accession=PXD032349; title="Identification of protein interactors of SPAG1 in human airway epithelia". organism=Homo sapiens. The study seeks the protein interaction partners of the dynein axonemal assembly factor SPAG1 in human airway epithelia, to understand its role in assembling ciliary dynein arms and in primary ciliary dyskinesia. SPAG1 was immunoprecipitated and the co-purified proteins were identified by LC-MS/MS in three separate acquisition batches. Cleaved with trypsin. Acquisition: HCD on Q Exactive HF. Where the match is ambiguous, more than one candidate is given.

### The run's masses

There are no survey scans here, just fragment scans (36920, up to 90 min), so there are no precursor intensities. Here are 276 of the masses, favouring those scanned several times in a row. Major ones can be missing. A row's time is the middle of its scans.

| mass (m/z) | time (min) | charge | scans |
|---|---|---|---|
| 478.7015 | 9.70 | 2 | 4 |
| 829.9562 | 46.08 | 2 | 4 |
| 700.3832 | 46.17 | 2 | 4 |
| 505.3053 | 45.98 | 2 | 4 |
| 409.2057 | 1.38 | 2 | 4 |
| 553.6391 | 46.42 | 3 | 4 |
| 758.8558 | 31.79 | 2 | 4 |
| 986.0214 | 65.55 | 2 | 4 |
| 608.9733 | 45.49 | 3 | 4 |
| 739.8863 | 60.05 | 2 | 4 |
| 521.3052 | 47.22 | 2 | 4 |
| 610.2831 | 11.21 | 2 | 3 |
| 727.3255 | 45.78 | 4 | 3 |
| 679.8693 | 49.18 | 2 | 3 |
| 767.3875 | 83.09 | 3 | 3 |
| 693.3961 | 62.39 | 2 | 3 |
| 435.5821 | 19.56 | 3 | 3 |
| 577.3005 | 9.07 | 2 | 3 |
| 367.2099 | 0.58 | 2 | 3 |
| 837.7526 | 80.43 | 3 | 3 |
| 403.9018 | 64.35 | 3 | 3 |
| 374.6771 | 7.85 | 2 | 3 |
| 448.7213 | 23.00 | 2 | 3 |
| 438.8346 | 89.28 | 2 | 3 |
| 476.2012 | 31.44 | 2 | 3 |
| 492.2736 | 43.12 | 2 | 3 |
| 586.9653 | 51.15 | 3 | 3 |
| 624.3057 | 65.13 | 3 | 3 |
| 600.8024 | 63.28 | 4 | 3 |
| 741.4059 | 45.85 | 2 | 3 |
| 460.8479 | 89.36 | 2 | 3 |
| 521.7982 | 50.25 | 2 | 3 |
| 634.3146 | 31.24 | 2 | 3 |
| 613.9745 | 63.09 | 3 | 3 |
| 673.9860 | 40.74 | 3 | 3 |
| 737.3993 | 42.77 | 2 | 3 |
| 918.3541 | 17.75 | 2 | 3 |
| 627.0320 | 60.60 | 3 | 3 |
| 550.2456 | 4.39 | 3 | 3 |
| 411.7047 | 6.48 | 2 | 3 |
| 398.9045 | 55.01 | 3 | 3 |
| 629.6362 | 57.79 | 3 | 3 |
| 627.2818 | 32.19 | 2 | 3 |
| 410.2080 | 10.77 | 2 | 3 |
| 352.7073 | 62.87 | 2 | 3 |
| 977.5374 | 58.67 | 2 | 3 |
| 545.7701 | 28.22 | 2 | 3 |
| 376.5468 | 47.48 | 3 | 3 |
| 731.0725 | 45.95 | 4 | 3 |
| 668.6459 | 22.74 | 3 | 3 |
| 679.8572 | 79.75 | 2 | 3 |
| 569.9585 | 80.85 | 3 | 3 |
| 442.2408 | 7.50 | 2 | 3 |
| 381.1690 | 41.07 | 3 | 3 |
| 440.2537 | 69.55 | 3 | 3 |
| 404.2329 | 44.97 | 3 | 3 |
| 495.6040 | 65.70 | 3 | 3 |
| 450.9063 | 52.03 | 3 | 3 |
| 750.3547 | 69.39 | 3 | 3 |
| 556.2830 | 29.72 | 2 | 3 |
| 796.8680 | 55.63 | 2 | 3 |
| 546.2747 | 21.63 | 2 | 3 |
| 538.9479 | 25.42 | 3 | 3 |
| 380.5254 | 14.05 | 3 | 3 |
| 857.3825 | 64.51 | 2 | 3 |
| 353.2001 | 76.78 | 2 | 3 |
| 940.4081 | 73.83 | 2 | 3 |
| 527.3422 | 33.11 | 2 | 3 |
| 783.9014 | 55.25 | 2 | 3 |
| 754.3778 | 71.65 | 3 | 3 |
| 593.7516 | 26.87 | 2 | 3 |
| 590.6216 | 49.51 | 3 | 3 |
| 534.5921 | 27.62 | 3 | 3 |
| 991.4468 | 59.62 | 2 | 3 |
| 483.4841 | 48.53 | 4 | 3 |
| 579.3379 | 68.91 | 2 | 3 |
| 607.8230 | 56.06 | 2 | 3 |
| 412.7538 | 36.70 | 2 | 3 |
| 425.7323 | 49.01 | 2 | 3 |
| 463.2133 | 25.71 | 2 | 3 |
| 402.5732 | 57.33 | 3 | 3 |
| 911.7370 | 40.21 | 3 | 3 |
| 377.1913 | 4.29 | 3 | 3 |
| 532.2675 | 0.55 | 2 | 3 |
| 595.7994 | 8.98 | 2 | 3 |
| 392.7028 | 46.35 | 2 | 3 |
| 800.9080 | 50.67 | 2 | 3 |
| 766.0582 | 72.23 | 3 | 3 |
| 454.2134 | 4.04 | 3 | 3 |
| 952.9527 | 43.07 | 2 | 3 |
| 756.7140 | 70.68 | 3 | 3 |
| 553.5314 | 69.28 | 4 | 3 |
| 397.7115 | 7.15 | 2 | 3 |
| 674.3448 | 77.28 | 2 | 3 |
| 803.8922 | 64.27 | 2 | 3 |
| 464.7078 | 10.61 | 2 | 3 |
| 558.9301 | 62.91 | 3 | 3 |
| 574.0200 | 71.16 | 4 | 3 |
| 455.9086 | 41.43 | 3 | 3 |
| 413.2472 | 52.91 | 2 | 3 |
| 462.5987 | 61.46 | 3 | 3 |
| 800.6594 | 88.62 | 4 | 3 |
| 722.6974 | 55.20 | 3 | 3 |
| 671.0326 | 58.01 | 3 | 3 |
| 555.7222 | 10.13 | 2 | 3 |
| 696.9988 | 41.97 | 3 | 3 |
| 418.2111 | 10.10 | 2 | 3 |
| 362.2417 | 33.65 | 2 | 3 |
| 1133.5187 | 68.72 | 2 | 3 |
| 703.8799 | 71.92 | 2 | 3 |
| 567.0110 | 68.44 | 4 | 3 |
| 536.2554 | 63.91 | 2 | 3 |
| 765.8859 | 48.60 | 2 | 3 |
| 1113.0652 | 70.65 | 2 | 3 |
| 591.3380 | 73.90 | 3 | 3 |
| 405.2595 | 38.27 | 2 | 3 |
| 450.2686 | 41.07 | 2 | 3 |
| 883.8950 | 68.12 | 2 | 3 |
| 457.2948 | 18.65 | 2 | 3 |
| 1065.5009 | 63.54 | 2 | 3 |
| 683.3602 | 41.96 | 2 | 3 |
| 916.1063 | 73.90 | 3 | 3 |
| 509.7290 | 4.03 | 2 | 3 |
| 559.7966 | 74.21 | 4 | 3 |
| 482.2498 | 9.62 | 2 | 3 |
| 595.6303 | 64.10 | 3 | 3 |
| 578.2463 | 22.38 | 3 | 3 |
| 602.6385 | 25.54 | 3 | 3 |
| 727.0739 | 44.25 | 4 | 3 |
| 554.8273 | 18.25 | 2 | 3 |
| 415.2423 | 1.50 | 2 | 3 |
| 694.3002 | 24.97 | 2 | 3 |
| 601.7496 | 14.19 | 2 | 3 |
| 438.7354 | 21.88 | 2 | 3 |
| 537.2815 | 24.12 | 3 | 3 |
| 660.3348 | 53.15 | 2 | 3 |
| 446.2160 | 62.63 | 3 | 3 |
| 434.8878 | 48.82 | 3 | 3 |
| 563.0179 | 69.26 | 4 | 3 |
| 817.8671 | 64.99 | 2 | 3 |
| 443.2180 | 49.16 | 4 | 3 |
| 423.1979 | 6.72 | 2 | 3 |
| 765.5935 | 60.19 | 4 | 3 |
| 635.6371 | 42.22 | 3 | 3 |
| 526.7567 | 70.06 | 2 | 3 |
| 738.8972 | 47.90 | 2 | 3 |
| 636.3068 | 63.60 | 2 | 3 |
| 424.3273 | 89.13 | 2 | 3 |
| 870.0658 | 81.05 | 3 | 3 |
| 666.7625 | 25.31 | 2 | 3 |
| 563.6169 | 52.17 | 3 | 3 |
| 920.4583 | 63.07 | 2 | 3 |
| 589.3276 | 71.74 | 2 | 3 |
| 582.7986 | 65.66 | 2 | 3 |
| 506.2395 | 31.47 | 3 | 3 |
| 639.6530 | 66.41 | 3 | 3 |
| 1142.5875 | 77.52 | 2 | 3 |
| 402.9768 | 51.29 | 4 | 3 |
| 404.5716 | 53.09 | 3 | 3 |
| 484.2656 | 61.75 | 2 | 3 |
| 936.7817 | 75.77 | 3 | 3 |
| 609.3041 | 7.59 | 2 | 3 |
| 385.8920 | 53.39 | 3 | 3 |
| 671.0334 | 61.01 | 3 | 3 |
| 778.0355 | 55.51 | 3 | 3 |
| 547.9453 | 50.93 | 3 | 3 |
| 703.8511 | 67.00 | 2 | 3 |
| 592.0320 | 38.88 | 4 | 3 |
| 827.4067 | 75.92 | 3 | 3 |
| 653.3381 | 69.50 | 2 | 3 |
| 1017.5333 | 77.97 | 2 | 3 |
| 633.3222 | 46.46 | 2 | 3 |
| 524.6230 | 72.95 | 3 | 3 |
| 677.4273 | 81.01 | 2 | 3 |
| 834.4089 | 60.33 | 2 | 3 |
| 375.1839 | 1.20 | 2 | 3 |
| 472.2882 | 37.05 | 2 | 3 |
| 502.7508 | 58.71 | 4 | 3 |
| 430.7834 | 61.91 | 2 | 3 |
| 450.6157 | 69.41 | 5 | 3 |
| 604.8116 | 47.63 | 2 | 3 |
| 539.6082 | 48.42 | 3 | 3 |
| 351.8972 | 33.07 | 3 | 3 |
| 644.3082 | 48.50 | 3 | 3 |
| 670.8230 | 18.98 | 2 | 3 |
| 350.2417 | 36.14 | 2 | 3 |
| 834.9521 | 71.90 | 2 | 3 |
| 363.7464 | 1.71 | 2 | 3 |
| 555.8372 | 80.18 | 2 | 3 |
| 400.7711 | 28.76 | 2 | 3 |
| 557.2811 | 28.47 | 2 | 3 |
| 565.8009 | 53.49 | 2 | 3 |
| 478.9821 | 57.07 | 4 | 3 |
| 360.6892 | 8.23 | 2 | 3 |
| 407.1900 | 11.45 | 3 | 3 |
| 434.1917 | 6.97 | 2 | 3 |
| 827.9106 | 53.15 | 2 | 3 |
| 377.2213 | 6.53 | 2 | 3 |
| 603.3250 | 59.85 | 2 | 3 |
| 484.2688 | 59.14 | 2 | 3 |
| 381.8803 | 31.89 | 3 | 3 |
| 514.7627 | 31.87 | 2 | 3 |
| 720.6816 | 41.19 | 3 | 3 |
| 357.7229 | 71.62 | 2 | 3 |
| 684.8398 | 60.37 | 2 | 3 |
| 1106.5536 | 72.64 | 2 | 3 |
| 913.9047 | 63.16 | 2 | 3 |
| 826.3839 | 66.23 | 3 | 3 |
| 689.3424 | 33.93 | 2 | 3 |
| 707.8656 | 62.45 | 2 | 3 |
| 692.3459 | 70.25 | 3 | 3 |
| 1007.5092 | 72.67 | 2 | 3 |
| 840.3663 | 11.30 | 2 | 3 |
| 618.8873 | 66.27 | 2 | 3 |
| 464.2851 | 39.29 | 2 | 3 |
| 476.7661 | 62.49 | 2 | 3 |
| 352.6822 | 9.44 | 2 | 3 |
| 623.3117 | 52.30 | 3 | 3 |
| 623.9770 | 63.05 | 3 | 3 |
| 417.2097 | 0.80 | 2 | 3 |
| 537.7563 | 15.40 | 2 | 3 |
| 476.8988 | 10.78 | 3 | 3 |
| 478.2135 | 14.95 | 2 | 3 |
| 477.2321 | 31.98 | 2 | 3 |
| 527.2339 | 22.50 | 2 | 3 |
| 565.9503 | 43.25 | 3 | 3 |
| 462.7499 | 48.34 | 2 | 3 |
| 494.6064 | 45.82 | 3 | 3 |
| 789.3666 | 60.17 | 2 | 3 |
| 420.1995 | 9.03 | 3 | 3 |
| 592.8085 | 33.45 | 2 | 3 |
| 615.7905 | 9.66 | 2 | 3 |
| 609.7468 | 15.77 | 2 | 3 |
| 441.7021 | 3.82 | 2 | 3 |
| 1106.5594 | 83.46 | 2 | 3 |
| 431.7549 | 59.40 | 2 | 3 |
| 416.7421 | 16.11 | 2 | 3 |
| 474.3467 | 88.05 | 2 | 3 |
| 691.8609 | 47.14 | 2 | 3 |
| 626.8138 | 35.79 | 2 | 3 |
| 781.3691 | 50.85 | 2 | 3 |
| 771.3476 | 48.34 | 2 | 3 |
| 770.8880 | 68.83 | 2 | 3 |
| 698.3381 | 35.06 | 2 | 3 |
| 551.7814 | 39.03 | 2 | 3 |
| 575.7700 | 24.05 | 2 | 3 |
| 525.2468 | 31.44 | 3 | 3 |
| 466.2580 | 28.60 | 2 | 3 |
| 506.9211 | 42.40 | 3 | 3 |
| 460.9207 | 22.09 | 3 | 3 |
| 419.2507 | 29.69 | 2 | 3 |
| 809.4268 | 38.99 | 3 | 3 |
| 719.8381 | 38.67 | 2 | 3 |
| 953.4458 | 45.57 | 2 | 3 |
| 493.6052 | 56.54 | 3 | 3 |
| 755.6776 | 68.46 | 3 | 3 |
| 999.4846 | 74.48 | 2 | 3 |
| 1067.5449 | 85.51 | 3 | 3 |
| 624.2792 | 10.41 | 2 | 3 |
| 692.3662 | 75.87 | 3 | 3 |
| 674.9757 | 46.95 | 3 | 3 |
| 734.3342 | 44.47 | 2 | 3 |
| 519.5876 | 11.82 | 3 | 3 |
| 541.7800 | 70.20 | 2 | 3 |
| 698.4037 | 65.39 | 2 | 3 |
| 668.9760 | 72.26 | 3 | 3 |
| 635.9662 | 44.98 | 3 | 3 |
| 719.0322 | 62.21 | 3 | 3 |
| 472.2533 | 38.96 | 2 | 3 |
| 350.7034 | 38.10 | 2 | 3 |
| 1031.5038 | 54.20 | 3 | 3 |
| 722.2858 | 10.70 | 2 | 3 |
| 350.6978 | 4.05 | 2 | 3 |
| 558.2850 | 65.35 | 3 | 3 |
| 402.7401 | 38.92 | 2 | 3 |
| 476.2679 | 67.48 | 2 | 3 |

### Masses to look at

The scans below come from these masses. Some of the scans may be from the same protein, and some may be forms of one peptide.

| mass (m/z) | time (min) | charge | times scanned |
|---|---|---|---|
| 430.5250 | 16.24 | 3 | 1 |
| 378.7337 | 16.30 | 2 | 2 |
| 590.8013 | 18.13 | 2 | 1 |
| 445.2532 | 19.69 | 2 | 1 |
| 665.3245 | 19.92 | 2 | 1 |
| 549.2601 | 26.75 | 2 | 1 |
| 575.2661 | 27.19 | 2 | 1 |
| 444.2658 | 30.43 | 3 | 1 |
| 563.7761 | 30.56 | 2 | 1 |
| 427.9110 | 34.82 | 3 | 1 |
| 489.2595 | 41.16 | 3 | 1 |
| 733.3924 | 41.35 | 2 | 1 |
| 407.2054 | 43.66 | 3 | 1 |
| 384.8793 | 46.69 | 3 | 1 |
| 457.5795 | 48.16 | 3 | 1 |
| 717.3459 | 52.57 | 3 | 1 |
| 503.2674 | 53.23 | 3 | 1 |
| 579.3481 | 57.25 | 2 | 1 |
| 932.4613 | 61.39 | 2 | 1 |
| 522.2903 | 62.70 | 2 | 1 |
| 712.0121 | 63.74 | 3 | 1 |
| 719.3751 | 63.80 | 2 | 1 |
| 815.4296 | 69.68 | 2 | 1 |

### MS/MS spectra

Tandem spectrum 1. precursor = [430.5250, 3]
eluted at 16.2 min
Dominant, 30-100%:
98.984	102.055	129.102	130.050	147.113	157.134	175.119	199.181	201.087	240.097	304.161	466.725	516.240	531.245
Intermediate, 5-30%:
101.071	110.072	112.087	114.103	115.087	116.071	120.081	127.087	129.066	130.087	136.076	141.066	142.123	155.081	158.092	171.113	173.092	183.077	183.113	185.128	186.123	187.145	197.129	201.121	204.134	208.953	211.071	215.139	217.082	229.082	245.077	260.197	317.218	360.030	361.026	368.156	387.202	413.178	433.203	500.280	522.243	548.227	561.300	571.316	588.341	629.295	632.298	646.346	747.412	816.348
Assigned peaks: nothing assigned
Matches: unidentified

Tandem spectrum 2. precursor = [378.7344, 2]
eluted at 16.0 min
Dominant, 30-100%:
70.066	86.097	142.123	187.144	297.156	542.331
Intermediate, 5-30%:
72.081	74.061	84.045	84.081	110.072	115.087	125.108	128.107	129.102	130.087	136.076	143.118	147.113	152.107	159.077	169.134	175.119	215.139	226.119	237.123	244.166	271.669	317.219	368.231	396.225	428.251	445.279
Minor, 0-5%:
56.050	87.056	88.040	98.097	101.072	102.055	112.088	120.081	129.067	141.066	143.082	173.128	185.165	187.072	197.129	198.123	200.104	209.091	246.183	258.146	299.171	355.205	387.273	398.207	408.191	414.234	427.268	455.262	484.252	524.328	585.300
Assigned peaks:
  147.113 y1 +K
  246.183 y2 +V
  317.219 y3 +A
  445.279 y4 +Q
  542.331 y5 +P
  271.669 y5^2+
  215.139 b2 +LT
  129.102 y1-H2O
  130.087 y1-NH3
  427.268 y4-H2O
  428.251 y4-NH3
  197.129 b2-H2O
  187.144 a2
  198.123 internal PQ-CO
  200.104 internal QA
  226.119 internal PQ
  297.156 internal PQA
  299.171 internal QAV
  396.225 internal PQAV
  398.207 internal TPQA
  70.066 immonium P
  72.081 immonium V
  74.061 immonium T
  84.045 immonium Q-NH3
  84.081 immonium K-NH3
  86.097 immonium L/I
  101.072 immonium Q
Matches:
#1 LTPQAVK - almost certain, 99%
From: Eukaryotic translation initiation factor 2 subunit 1 (EIF2S1, P05198)

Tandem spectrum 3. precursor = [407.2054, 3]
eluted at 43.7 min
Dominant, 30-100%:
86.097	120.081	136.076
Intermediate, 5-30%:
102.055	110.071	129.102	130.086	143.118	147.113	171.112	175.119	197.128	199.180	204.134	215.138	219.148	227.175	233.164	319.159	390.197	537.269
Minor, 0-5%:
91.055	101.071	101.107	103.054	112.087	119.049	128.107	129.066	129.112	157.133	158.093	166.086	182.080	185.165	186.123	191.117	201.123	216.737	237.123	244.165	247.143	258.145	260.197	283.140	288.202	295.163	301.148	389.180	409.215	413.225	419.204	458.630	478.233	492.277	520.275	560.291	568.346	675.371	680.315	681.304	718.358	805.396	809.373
Assigned peaks:
  147.113 y1 +K
  204.134 y2 +G
  319.159 y3 +D
  390.197 y4 +A
  537.269 y5 +F
  520.275 b4
  129.102 y1-H2O
  130.086 y1-NH3
  186.123 y2-H2O
  301.148 y3-H2O
  389.180 b3-H2O
  101.107 a1
  492.277 a4
  86.097 immonium L/I
  120.081 immonium F
  136.076 immonium Y
Matches:
#1 KYDIYFADGK - almost certain, 99%
From: E3 ubiquitin-protein ligase ZNF598 (ZNF598, Q86UK7)

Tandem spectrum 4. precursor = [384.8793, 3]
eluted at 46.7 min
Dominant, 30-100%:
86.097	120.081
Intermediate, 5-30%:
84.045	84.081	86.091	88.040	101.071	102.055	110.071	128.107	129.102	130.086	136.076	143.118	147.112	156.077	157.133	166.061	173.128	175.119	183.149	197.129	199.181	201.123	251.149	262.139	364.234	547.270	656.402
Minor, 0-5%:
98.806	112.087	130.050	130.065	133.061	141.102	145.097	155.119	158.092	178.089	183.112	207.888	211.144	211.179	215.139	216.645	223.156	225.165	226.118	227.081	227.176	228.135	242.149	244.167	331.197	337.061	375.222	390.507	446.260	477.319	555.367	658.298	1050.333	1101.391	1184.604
Assigned peaks:
  147.112 y1 +K
  262.139 y2 +D
  375.222 y3 +L
  547.270 y5 +GD
  251.149 b2 +IH
  364.234 b3 +L
  477.319 b4 +L
  129.102 y1-H2O
  130.086 y1-NH3
  658.298 y6-H2O
  223.156 a2
  84.045 immonium E-H2O
  84.081 immonium K-NH3
  86.097 immonium L/I
  88.040 immonium D
  102.055 immonium E
  110.071 immonium H
Matches:
#1 IHLLEGDLDK - almost certain, 99%
From: BBSome complex member BBS4 (BBS4, Q96RK4)

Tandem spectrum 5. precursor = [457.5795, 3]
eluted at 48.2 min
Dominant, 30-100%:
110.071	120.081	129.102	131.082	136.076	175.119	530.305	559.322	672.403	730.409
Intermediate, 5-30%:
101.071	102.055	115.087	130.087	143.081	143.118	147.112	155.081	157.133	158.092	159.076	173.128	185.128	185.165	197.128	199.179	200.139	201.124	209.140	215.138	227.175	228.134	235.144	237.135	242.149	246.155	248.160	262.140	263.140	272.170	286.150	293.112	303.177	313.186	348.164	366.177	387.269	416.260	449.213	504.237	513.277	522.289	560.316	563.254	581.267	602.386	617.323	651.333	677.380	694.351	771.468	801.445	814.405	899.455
Assigned peaks:
  175.119 y1 +R
  303.177 y2 +Q
  416.260 y3 +I
  530.305 y4 +N
  677.380 y5 +F
  617.323 y10^2+
  237.135 b2 +HV
  366.177 b3 +E
  581.267 b5 +TN
  694.351 b6 +L
  158.092 y1-NH3
  286.150 y2-NH3
  513.277 y4-NH3
  348.164 b3-H2O
  449.213 b4-H2O
  563.254 b5-H2O
  209.140 a2
  101.071 immonium Q
  102.055 immonium E
  110.071 immonium H
  120.081 immonium F
Matches:
#1 HVETNLFNIQR - almost certain, 99%
From: Villin-like protein (VILL, O15195)

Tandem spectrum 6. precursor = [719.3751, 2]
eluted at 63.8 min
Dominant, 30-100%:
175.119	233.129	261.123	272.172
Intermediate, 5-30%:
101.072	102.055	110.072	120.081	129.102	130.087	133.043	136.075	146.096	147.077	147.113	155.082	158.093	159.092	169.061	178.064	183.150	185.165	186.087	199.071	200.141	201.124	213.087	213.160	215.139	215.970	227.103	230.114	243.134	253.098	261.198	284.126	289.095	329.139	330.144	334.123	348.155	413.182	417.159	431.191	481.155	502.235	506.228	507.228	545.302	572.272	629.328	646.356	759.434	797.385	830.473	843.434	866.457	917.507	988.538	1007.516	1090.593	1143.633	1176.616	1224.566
Assigned peaks: nothing assigned
Matches: unidentified

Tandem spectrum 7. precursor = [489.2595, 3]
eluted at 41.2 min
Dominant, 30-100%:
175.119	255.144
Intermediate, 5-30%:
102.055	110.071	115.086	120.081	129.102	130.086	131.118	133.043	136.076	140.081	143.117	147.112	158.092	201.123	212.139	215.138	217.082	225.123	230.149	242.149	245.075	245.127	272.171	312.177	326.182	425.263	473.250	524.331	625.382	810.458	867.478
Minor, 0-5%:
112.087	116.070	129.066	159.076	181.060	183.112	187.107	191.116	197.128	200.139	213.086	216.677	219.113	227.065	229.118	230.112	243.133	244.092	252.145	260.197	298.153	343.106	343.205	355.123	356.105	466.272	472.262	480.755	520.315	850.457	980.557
Assigned peaks:
  175.119 y1 +R
  312.177 y2 +H
  425.263 y3 +L
  524.331 y4 +V
  625.382 y5 +T
  810.458 y7 +GQ
  867.478 y8 +G
  980.557 y9 +L
  242.149 b2 +LQ
  158.092 y1-NH3
  850.457 y8-NH3
  225.123 b2-NH3
  102.055 immonium E
  110.071 immonium H
  112.087 immonium R-NH3
Matches:
#1 LQDELGGQTVLHR - highly likely, 90%
From: Villin-like protein (VILL, O15195)

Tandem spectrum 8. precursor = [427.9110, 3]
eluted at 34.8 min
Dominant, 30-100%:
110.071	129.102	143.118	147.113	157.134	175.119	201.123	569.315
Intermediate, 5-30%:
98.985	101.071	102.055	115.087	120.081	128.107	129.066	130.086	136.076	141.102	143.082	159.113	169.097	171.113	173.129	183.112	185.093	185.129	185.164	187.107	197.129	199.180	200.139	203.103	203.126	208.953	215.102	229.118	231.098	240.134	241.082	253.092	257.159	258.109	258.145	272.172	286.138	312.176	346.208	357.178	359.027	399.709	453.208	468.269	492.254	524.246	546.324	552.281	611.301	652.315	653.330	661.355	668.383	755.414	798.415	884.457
Assigned peaks:
  147.113 y1 +K
  346.208 y3 +AQ
  546.324 y5 +TV
  661.355 y6 +D
  798.415 y7 +H
  399.709 y7^2+
  185.129 b2 +AL
  129.102 y1-H2O
  130.086 y1-NH3
  257.159 y2-H2O
  258.145 y2-NH3
  157.134 a2
  453.208 internal VHDT
  101.071 immonium Q
  110.071 immonium H
Matches:
#1 ALLSVHDTVAQK - almost certain, 99%
From: MAGUK p55 subfamily member 7 (MPP7, Q5T2T1)

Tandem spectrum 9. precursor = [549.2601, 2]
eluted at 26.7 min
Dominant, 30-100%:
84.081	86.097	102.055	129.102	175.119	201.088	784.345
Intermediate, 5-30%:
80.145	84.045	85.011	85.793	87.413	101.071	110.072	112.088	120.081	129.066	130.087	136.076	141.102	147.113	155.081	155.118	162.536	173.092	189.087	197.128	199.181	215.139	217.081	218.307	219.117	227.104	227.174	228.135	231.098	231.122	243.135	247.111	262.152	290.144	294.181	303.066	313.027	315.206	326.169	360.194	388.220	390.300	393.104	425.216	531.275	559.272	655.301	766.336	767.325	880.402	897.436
Assigned peaks:
  175.119 y1 +R
  262.152 y2 +S
  425.216 y3 +Y
  655.301 y5 +TE
  784.345 y6 +E
  897.436 y7 +I
  201.088 b2 +AE
  766.336 y6-H2O
  767.325 y6-NH3
  880.402 y7-NH3
  173.092 a2
  84.045 immonium E-H2O
  86.097 immonium L/I
  102.055 immonium E
  112.088 immonium R-NH3
  136.076 immonium Y
Matches:
#1 AEIETEYSR - almost certain, 99%
From: SLIT-ROBO Rho GTPase-activating protein 1 (SRGAP1, Q7Z6B7)

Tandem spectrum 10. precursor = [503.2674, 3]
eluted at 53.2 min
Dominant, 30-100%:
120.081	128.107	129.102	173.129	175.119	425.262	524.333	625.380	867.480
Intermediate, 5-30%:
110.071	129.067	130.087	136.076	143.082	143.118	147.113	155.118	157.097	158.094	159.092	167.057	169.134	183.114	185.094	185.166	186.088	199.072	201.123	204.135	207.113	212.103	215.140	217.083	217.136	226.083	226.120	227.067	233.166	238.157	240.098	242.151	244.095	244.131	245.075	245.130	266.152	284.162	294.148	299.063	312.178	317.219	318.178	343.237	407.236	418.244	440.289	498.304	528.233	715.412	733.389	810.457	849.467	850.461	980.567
Compared with scan 7, the neutral mass is about 42.02 Da heavier. The peaks in common include scan 7's y1, y2, y3, y4, y5, y7, y8 and y9.
Assigned peaks:
  175.119 y1 +R
  312.178 y2 +H
  425.262 y3 +L
  524.333 y4 +V
  625.380 y5 +T
  810.457 y7 +GQ
  867.480 y8 +G
  980.567 y9 +L
  284.162 b2 +(+42.01)-LQ
  528.233 b4 +DE
  158.094 y1-NH3
  849.467 y8-H2O
  850.461 y8-NH3
  266.152 b2-H2O
  128.107 a1
  173.129 internal TV-CO
  183.114 internal TV-H2O
  186.088 internal GQ
  201.123 internal TV
  217.083 internal DE-CO
  227.067 internal DE-H2O
  244.095 internal QD
  245.075 internal DE
  110.071 immonium H
Matches:
#1 (+42.01)-LQDELGGQTVLHR - highly likely, 85%
From: Villin-like protein (VILL, O15195)

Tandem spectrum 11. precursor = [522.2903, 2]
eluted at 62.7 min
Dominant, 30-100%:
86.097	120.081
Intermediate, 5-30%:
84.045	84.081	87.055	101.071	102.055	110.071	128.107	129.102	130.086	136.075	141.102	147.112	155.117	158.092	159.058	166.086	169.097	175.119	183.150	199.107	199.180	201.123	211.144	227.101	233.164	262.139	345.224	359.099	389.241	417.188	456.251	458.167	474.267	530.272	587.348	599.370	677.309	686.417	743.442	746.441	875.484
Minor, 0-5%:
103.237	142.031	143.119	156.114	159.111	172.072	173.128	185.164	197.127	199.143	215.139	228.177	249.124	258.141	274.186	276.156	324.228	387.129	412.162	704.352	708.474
Assigned peaks:
  147.112 y1 +K
  276.156 y2 +E
  389.241 y3 +L
  599.370 y5 +PI
  746.441 y6 +F
  875.484 y7 +E
  169.097 b2 +AP
  129.102 y1-H2O
  130.086 y1-NH3
  258.141 y2-H2O
  141.102 a2
  324.228 internal PIL
  84.045 immonium E-H2O
  84.081 immonium K-NH3
  86.097 immonium L/I
  102.055 immonium E
  120.081 immonium F
Matches:
#1 APEFPILEK - almost certain, 99%
From: BBSome complex member BBS4 (BBS4, Q96RK4)

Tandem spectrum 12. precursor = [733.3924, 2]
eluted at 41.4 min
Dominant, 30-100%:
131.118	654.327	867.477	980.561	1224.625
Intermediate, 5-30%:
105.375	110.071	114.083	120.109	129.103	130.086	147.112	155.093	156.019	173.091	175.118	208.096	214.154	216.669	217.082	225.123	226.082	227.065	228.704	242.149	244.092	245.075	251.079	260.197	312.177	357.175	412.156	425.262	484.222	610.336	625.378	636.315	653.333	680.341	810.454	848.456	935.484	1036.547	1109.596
The same neutral mass as scan 7, at another charge and at about the same time. The peaks in common include that scan's b2, y1, y2, y3, y5, y7, y8 and y9.
Assigned peaks:
  175.118 y1 +R
  312.177 y2 +H
  425.262 y3 +L
  625.378 y5 +TV
  810.454 y7 +GQ
  867.477 y8 +G
  980.561 y9 +L
  1109.596 y10 +E
  1224.625 y11 +D
  242.149 b2 +LQ
  357.175 b3 +D
  225.123 b2-NH3
  214.154 a2
  217.082 internal DE-CO
  227.065 internal DE-H2O
  244.092 internal QD
  245.075 internal DE
  110.071 immonium H
Matches:
#1 LQDELGGQTVLHR - almost certain, 99%
From: Villin-like protein (VILL, O15195)

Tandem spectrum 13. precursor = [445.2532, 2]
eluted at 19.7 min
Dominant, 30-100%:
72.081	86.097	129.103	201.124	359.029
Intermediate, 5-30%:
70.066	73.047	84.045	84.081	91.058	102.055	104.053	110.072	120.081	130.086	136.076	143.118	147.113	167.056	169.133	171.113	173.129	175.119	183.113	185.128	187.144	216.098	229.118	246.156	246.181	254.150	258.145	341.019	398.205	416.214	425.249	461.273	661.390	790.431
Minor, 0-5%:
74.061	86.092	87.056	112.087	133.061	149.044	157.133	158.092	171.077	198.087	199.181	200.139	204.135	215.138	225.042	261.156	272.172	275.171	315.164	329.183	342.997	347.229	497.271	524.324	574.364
Assigned peaks:
  147.113 y1 +K
  246.181 y2 +V
  347.229 y3 +T
  461.273 y4 +N
  661.390 y6 +SI
  790.431 y7 +E
  229.118 b2 +VE
  129.103 y1-H2O
  130.086 y1-NH3
  201.124 a2
  315.164 internal SIN
  329.183 internal INT
  416.214 internal SINT
  72.081 immonium V
  74.061 immonium T
  84.045 immonium E-H2O
  84.081 immonium K-NH3
  86.097 immonium L/I
  87.056 immonium N
  102.055 immonium E
Matches:
#1 VESINTVK - almost certain, 99%
From: RalBP1-associated Eps domain-containing protein 1 (REPS1, Q96D71)

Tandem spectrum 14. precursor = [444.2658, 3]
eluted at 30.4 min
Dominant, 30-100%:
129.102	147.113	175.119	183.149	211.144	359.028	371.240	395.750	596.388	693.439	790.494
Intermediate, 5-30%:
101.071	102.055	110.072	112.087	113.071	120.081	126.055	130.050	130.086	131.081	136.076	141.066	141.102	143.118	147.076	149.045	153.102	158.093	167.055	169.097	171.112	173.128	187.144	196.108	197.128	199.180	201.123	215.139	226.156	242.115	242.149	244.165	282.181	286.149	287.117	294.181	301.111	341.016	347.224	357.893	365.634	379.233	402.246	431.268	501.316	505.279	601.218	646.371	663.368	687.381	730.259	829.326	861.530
Assigned peaks:
  175.119 y1 +R
  371.240 y3 +PV
  596.388 y5 +PK
  693.439 y6 +P
  347.224 y6^2+
  790.494 y7 +P
  395.750 y7^2+
  861.530 y8 +A
  431.268 y8^2+
  357.893 y10^3+ +PL
  158.093 y1-NH3
  141.066 b2-H2O
  242.115 b3-H2O
  131.081 a2
  282.181 internal PLA
  379.233 internal PLAP
  112.087 immonium R-NH3
Matches:
#1 GTTPLAPPPKPVR - almost certain, 99%
From: RalBP1-associated Eps domain-containing protein 1 (REPS1, Q96D71)

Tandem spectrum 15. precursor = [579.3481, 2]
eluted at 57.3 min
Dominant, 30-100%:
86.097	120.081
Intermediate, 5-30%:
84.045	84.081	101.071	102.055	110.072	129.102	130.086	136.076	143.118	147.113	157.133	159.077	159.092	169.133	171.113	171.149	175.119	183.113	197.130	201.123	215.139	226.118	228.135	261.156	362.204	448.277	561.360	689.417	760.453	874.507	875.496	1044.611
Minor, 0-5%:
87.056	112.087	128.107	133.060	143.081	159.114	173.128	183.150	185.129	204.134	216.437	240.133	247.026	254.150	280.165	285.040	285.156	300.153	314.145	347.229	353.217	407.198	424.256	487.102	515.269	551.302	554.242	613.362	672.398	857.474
Assigned peaks:
  147.113 y1 +K
  347.229 y3 +SI
  448.277 y4 +T
  561.360 y5 +I
  689.417 y6 +Q
  760.453 y7 +A
  874.507 y8 +N
  1044.611 y10 +GL
  171.113 b2 +LG
  129.102 y1-H2O
  130.086 y1-NH3
  672.398 y6-NH3
  857.474 y8-NH3
  143.118 a2
  173.128 internal SI-CO
  183.113 internal SI-H2O
  197.130 internal IT-H2O
  201.123 internal SI
  215.139 internal IT
  228.135 internal LN
  285.156 internal GLN
  314.145 internal NAQ
  84.045 immonium Q-NH3
  84.081 immonium K-NH3
  86.097 immonium L/I
  87.056 immonium N
  101.071 immonium Q
Matches:
#1 LGLNAQITSIK - almost certain, 99%
From: Cilia- and flagella-associated protein 53 (CFAP53, Q96M91)

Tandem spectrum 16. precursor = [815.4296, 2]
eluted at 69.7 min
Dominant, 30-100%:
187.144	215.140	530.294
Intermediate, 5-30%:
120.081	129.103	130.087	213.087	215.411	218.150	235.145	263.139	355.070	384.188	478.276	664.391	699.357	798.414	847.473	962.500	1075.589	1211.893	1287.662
Assigned peaks:
  218.150 y2 +AK
  530.294 y6
  847.473 y9 +GFI
  962.500 y10 +N(+0.98)
  1075.589 y11 +L
  1287.662 y13 +PD
  215.140 b2 +TI
  129.103 y1-H2O
  130.087 y1-NH3
  699.357 y14-H2O^2+
  187.144 a2
  213.087 internal PD
  384.188 internal PGSAA
  120.081 immonium F
Matches:
#1 TIQPDLN(+0.98)GFIPGSAAK - highly likely, 90%
From: RalBP1-associated Eps domain-containing protein 1 (REPS1, Q96D71)

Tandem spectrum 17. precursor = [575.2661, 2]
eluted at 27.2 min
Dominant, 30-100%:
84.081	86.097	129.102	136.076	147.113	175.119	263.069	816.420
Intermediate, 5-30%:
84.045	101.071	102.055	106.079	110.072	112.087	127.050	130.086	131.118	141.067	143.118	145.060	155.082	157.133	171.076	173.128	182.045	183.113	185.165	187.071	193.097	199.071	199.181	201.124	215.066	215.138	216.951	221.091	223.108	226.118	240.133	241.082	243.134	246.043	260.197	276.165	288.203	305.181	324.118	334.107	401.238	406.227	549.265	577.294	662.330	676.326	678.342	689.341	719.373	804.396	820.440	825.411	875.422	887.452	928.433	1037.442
Assigned peaks:
  175.119 y1 +R
  276.165 y2 +T
  549.265 y5 +GSE
  719.373 y7 +GL
  816.420 y8 +P
  887.452 y9 +A
  263.069 b2 +DM(+15.99)
  334.107 b3 +A
  199.071 b2-CH4SO
  226.118 internal APG
  84.045 immonium E-H2O
  86.097 immonium L/I
  102.055 immonium E
  112.087 immonium R-NH3
Matches:
#1 DM(+15.99)APGLGSETR - almost certain, 99%
From: GATOR2 complex protein WDR24 (WDR24, Q96S15)

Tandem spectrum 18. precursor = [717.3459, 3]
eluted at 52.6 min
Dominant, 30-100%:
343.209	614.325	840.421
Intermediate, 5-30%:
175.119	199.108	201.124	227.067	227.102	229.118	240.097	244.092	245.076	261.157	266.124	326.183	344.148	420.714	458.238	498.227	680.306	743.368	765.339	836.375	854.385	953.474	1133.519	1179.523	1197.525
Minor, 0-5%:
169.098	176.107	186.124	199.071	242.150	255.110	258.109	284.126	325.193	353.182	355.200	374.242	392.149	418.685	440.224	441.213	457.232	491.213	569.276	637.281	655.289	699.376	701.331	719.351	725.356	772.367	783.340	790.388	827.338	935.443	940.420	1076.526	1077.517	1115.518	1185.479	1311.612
Assigned peaks:
  175.119 y1 +R
  343.209 y3 +PA
  458.238 y4 +D
  614.325 y6 +GV
  743.368 y7 +E
  840.421 y8 +P
  420.714 y8^2+
  258.109 b2 +EQ
  655.289 b5 +LM(+15.99)H
  783.340 b6 +Q
  854.385 b7 +A
  1197.525 b10 +VED
  326.183 y3-NH3
  440.224 y4-H2O
  441.213 y4-NH3
  725.356 y7-H2O
  240.097 b2-H2O
  353.182 b3-H2O
  637.281 b5-H2O
  719.351 b6-CH4SO
  765.339 b6-H2O
  790.388 b7-CH4SO
  836.375 b7-H2O
  935.443 b8-H2O
  1133.519 b10-CH4SO
  169.098 internal PA
  199.108 internal PE-CO
  201.124 internal VE-CO
  227.067 internal ED-H2O
  227.102 internal PE
  229.118 internal VE
  242.150 internal QL
  245.076 internal ED
  266.124 internal HQ
  284.126 internal PEG
  344.148 internal VED
  457.232 internal VEDL
Matches:
#1 EQLM(+15.99)HQAVEDLPEGVDPAR - almost certain, 99%
From: Villin-like protein (VILL, O15195)

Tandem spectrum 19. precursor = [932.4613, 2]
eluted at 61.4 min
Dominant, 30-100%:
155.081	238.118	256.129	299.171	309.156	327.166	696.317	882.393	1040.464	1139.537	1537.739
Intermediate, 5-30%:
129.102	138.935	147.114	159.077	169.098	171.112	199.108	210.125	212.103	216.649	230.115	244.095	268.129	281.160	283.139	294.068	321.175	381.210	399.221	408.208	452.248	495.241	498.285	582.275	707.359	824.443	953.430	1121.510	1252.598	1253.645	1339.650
Assigned peaks:
  147.114 y1 +K
  321.175 y3 +SS
  408.208 y4 +S
  495.241 y5 +S
  582.275 y6 +S
  696.317 y7 +N
  882.393 y8 +W
  953.430 y9 +A
  1040.464 y10 +S
  1139.537 y11 +V
  1252.598 y12 +L
  1339.650 y13 +S
  1537.739 y15 +PT
  155.081 b2 +PG
  256.129 b3 +T
  327.166 b4 +A
  824.443 b9
  129.102 y1-H2O
  1121.510 y11-H2O
  238.118 b3-H2O
  309.156 b4-H2O
  707.359 b8-H2O
  299.171 a4
  159.077 internal GT
  169.098 internal AP
  171.112 internal PT-CO
  199.108 internal PT
  212.103 internal GTA-H2O
  230.115 internal GTA
  399.221 internal PTSL
Matches:
#1 PGTAPTSLVSAWNSSSSSK - almost certain, 99%
From: E3 ubiquitin-protein ligase ZNF598 (ZNF598, Q86UK7)

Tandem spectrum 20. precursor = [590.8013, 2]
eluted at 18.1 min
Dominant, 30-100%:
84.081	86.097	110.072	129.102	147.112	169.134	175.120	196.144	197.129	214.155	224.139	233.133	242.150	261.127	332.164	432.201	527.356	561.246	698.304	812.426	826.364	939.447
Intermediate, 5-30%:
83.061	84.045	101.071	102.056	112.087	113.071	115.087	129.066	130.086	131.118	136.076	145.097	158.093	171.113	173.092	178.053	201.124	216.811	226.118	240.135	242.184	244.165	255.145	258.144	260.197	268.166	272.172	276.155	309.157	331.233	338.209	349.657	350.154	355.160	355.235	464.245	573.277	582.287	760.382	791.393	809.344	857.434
Assigned peaks:
  175.120 y1 +R
  272.172 y2 +P
  432.201 y3 +C(+57.02)
  561.246 y4 +E
  698.304 y5 +H
  349.657 y5^2+
  826.364 y6 +Q
  939.447 y7 +L
  242.150 b2 +QL
  355.235 b3 +L
  158.093 y1-NH3
  255.145 y2-NH3
  809.344 y6-NH3
  224.139 b2-H2O
  338.209 b3-NH3
  101.071 a1
  214.155 a2
  582.287 prec-NH3^2+
  84.045 immonium E-H2O
  86.097 immonium L/I
  102.056 immonium E
  110.072 immonium H
  112.087 immonium R-NH3
Matches:
#1 QLLQHEC(+57.02)PR - highly likely, 90%
From: E3 ubiquitin-protein ligase ZNF598 (ZNF598, Q86UK7)

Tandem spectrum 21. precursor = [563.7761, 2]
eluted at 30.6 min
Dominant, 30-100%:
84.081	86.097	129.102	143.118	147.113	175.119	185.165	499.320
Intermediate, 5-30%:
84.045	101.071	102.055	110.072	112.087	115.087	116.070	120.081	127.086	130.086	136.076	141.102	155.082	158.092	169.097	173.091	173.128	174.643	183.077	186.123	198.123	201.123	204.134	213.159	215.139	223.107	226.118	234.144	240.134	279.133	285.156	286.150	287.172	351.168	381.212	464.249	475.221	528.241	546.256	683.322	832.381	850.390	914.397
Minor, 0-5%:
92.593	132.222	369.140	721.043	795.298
Assigned peaks:
  147.113 y1 +K
  234.144 y2 +S
  381.212 y3 +F
  528.241 y4 +M(+15.99)
  914.397 y7 +EEQ
  213.159 b2 +LV
  129.102 y1-H2O
  130.086 y1-NH3
  464.249 y4-CH4SO
  850.390 y7-CH4SO
  185.165 a2
  84.045 immonium E-H2O
  84.081 immonium K-NH3
  86.097 immonium L/I
  101.071 immonium Q
  102.055 immonium E
  120.081 immonium F
Matches:
#1 LVEEQM(+15.99)FSK - almost certain, 99%
From: Cilia- and flagella-associated protein 53 (CFAP53, Q96M91)

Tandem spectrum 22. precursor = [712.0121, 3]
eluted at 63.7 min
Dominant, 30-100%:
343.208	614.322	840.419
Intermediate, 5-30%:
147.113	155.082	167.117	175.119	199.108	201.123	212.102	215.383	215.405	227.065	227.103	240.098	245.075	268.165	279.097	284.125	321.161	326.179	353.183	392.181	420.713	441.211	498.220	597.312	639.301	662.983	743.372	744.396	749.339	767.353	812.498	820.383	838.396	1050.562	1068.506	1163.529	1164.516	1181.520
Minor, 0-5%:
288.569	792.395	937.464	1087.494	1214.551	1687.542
Relative to scan 18, this peptide measures about 16.00 Da lighter. The peaks in common include scan 18's y1, y3, y6, y7, y8 and y8^2+. Moved by the same mass: scan 18's b5 to 639.301, b6 to 767.353, b7 to 838.396, b10 to 1181.520.
Assigned peaks:
  175.119 y1 +R
  343.208 y3 +PA
  614.322 y6 +GVD
  743.372 y7 +E
  840.419 y8 +P
  420.713 y8^2+
  639.301 b5
  767.353 b6 +Q
  838.396 b7 +A
  937.464 b8 +V
  1181.520 b10 +ED
  326.179 y3-NH3
  441.211 y4-NH3
  240.098 b2-H2O
  353.183 b3-H2O
  749.339 b6-H2O
  820.383 b7-H2O
  1163.529 b10-H2O
  1164.516 b10-NH3
  199.108 internal PE-CO
  227.065 internal ED-H2O
  227.103 internal PE
  245.075 internal ED
  284.125 internal PEG
  498.220 internal PEGVD
Matches:
#1 EQLMHQAVEDLPEGVDPAR - almost certain, 99%
From: Villin-like protein (VILL, O15195)

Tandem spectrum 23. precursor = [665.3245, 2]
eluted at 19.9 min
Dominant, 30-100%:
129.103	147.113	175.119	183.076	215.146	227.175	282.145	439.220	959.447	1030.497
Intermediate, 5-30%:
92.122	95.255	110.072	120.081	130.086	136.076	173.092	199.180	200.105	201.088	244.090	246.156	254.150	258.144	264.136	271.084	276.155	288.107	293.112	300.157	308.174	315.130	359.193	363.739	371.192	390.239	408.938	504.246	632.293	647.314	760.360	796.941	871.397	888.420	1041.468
Assigned peaks:
  175.119 y1 +R
  246.156 y2 +A
  504.246 y4 +EE
  632.293 y5 +Q
  760.360 y6 +Q
  888.420 y7 +Q
  959.447 y8 +A
  1030.497 y9 +A
  201.088 b2 +(+42.01)-AS
  300.157 b3 +V
  371.192 b4 +A
  871.397 y7-NH3
  183.076 b2-H2O
  282.145 b3-H2O
  173.092 a2
  200.105 internal AQ
  258.144 internal SVA
Matches:
#1 (+42.01)-ASVAAQQQEEAR - highly likely, 85%
From: E3 ubiquitin-protein ligase ZNF598 (ZNF598, Q86UK7)

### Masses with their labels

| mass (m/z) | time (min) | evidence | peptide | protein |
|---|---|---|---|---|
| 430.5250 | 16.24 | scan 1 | unlabelled | - |
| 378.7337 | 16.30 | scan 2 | LTPQAVK | EIF2S1 |
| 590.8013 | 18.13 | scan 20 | QLLQHEC(+57.02)PR | ZNF598 |
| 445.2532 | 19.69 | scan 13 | VESINTVK | REPS1 |
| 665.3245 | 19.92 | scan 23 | (+42.01)-ASVAAQQQEEAR | ZNF598 |
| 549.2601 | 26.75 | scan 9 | AEIETEYSR | SRGAP1 |
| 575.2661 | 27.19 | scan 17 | DM(+15.99)APGLGSETR | WDR24 |
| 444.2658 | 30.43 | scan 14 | GTTPLAPPPKPVR | REPS1 |
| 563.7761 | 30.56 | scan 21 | LVEEQM(+15.99)FSK | CFAP53 |
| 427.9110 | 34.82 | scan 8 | ALLSVHDTVAQK | MPP7 |
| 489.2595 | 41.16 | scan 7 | LQDELGGQTVLHR | VILL |
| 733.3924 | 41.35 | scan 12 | LQDELGGQTVLHR | VILL |
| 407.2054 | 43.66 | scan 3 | KYDIYFADGK | ZNF598 |
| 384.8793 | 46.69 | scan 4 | IHLLEGDLDK | BBS4 |
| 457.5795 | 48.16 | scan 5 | HVETNLFNIQR | VILL |
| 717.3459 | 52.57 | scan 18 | EQLM(+15.99)HQAVEDLPEGVDPAR | VILL |
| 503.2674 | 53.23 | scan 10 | (+42.01)-LQDELGGQTVLHR | VILL |
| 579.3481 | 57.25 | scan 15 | LGLNAQITSIK | CFAP53 |
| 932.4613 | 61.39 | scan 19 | PGTAPTSLVSAWNSSSSSK | ZNF598 |
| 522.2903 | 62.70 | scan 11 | APEFPILEK | BBS4 |
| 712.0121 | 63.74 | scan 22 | EQLMHQAVEDLPEGVDPAR | VILL |
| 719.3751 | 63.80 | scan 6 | unlabelled | - |
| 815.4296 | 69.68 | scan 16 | TIQPDLN(+0.98)GFIPGSAAK | REPS1 |

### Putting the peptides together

- Scans 3, 19, 20 and 23: 4 peptides of E3 ubiquitin-protein ligase ZNF598 (ZNF598, Q86UK7). These scans cover residues 97-106, 113-121, 351-362 and 496-514 of its 904 residues.
- Scans 4 and 11: 2 peptides of BBSome complex member BBS4 (BBS4, Q96RK4). These scans cover residues 26-34 and 177-186 of its 519 residues.
- Scans 5, 7, 10, 12, 18 and 22: 3 peptides of Villin-like protein (VILL, O15195). These scans cover residues 83-95, 126-136 and 799-817 of its 856 residues.
- Scans 13, 14 and 16: 3 peptides of RalBP1-associated Eps domain-containing protein 1 (REPS1, Q96D71). These scans cover residues 87-94, 295-310 and 692-704 of its 796 residues.
- Scans 15 and 21: 2 peptides of Cilia- and flagella-associated protein 53 (CFAP53, Q96M91). These scans cover residues 195-203 and 232-242 of its 514 residues.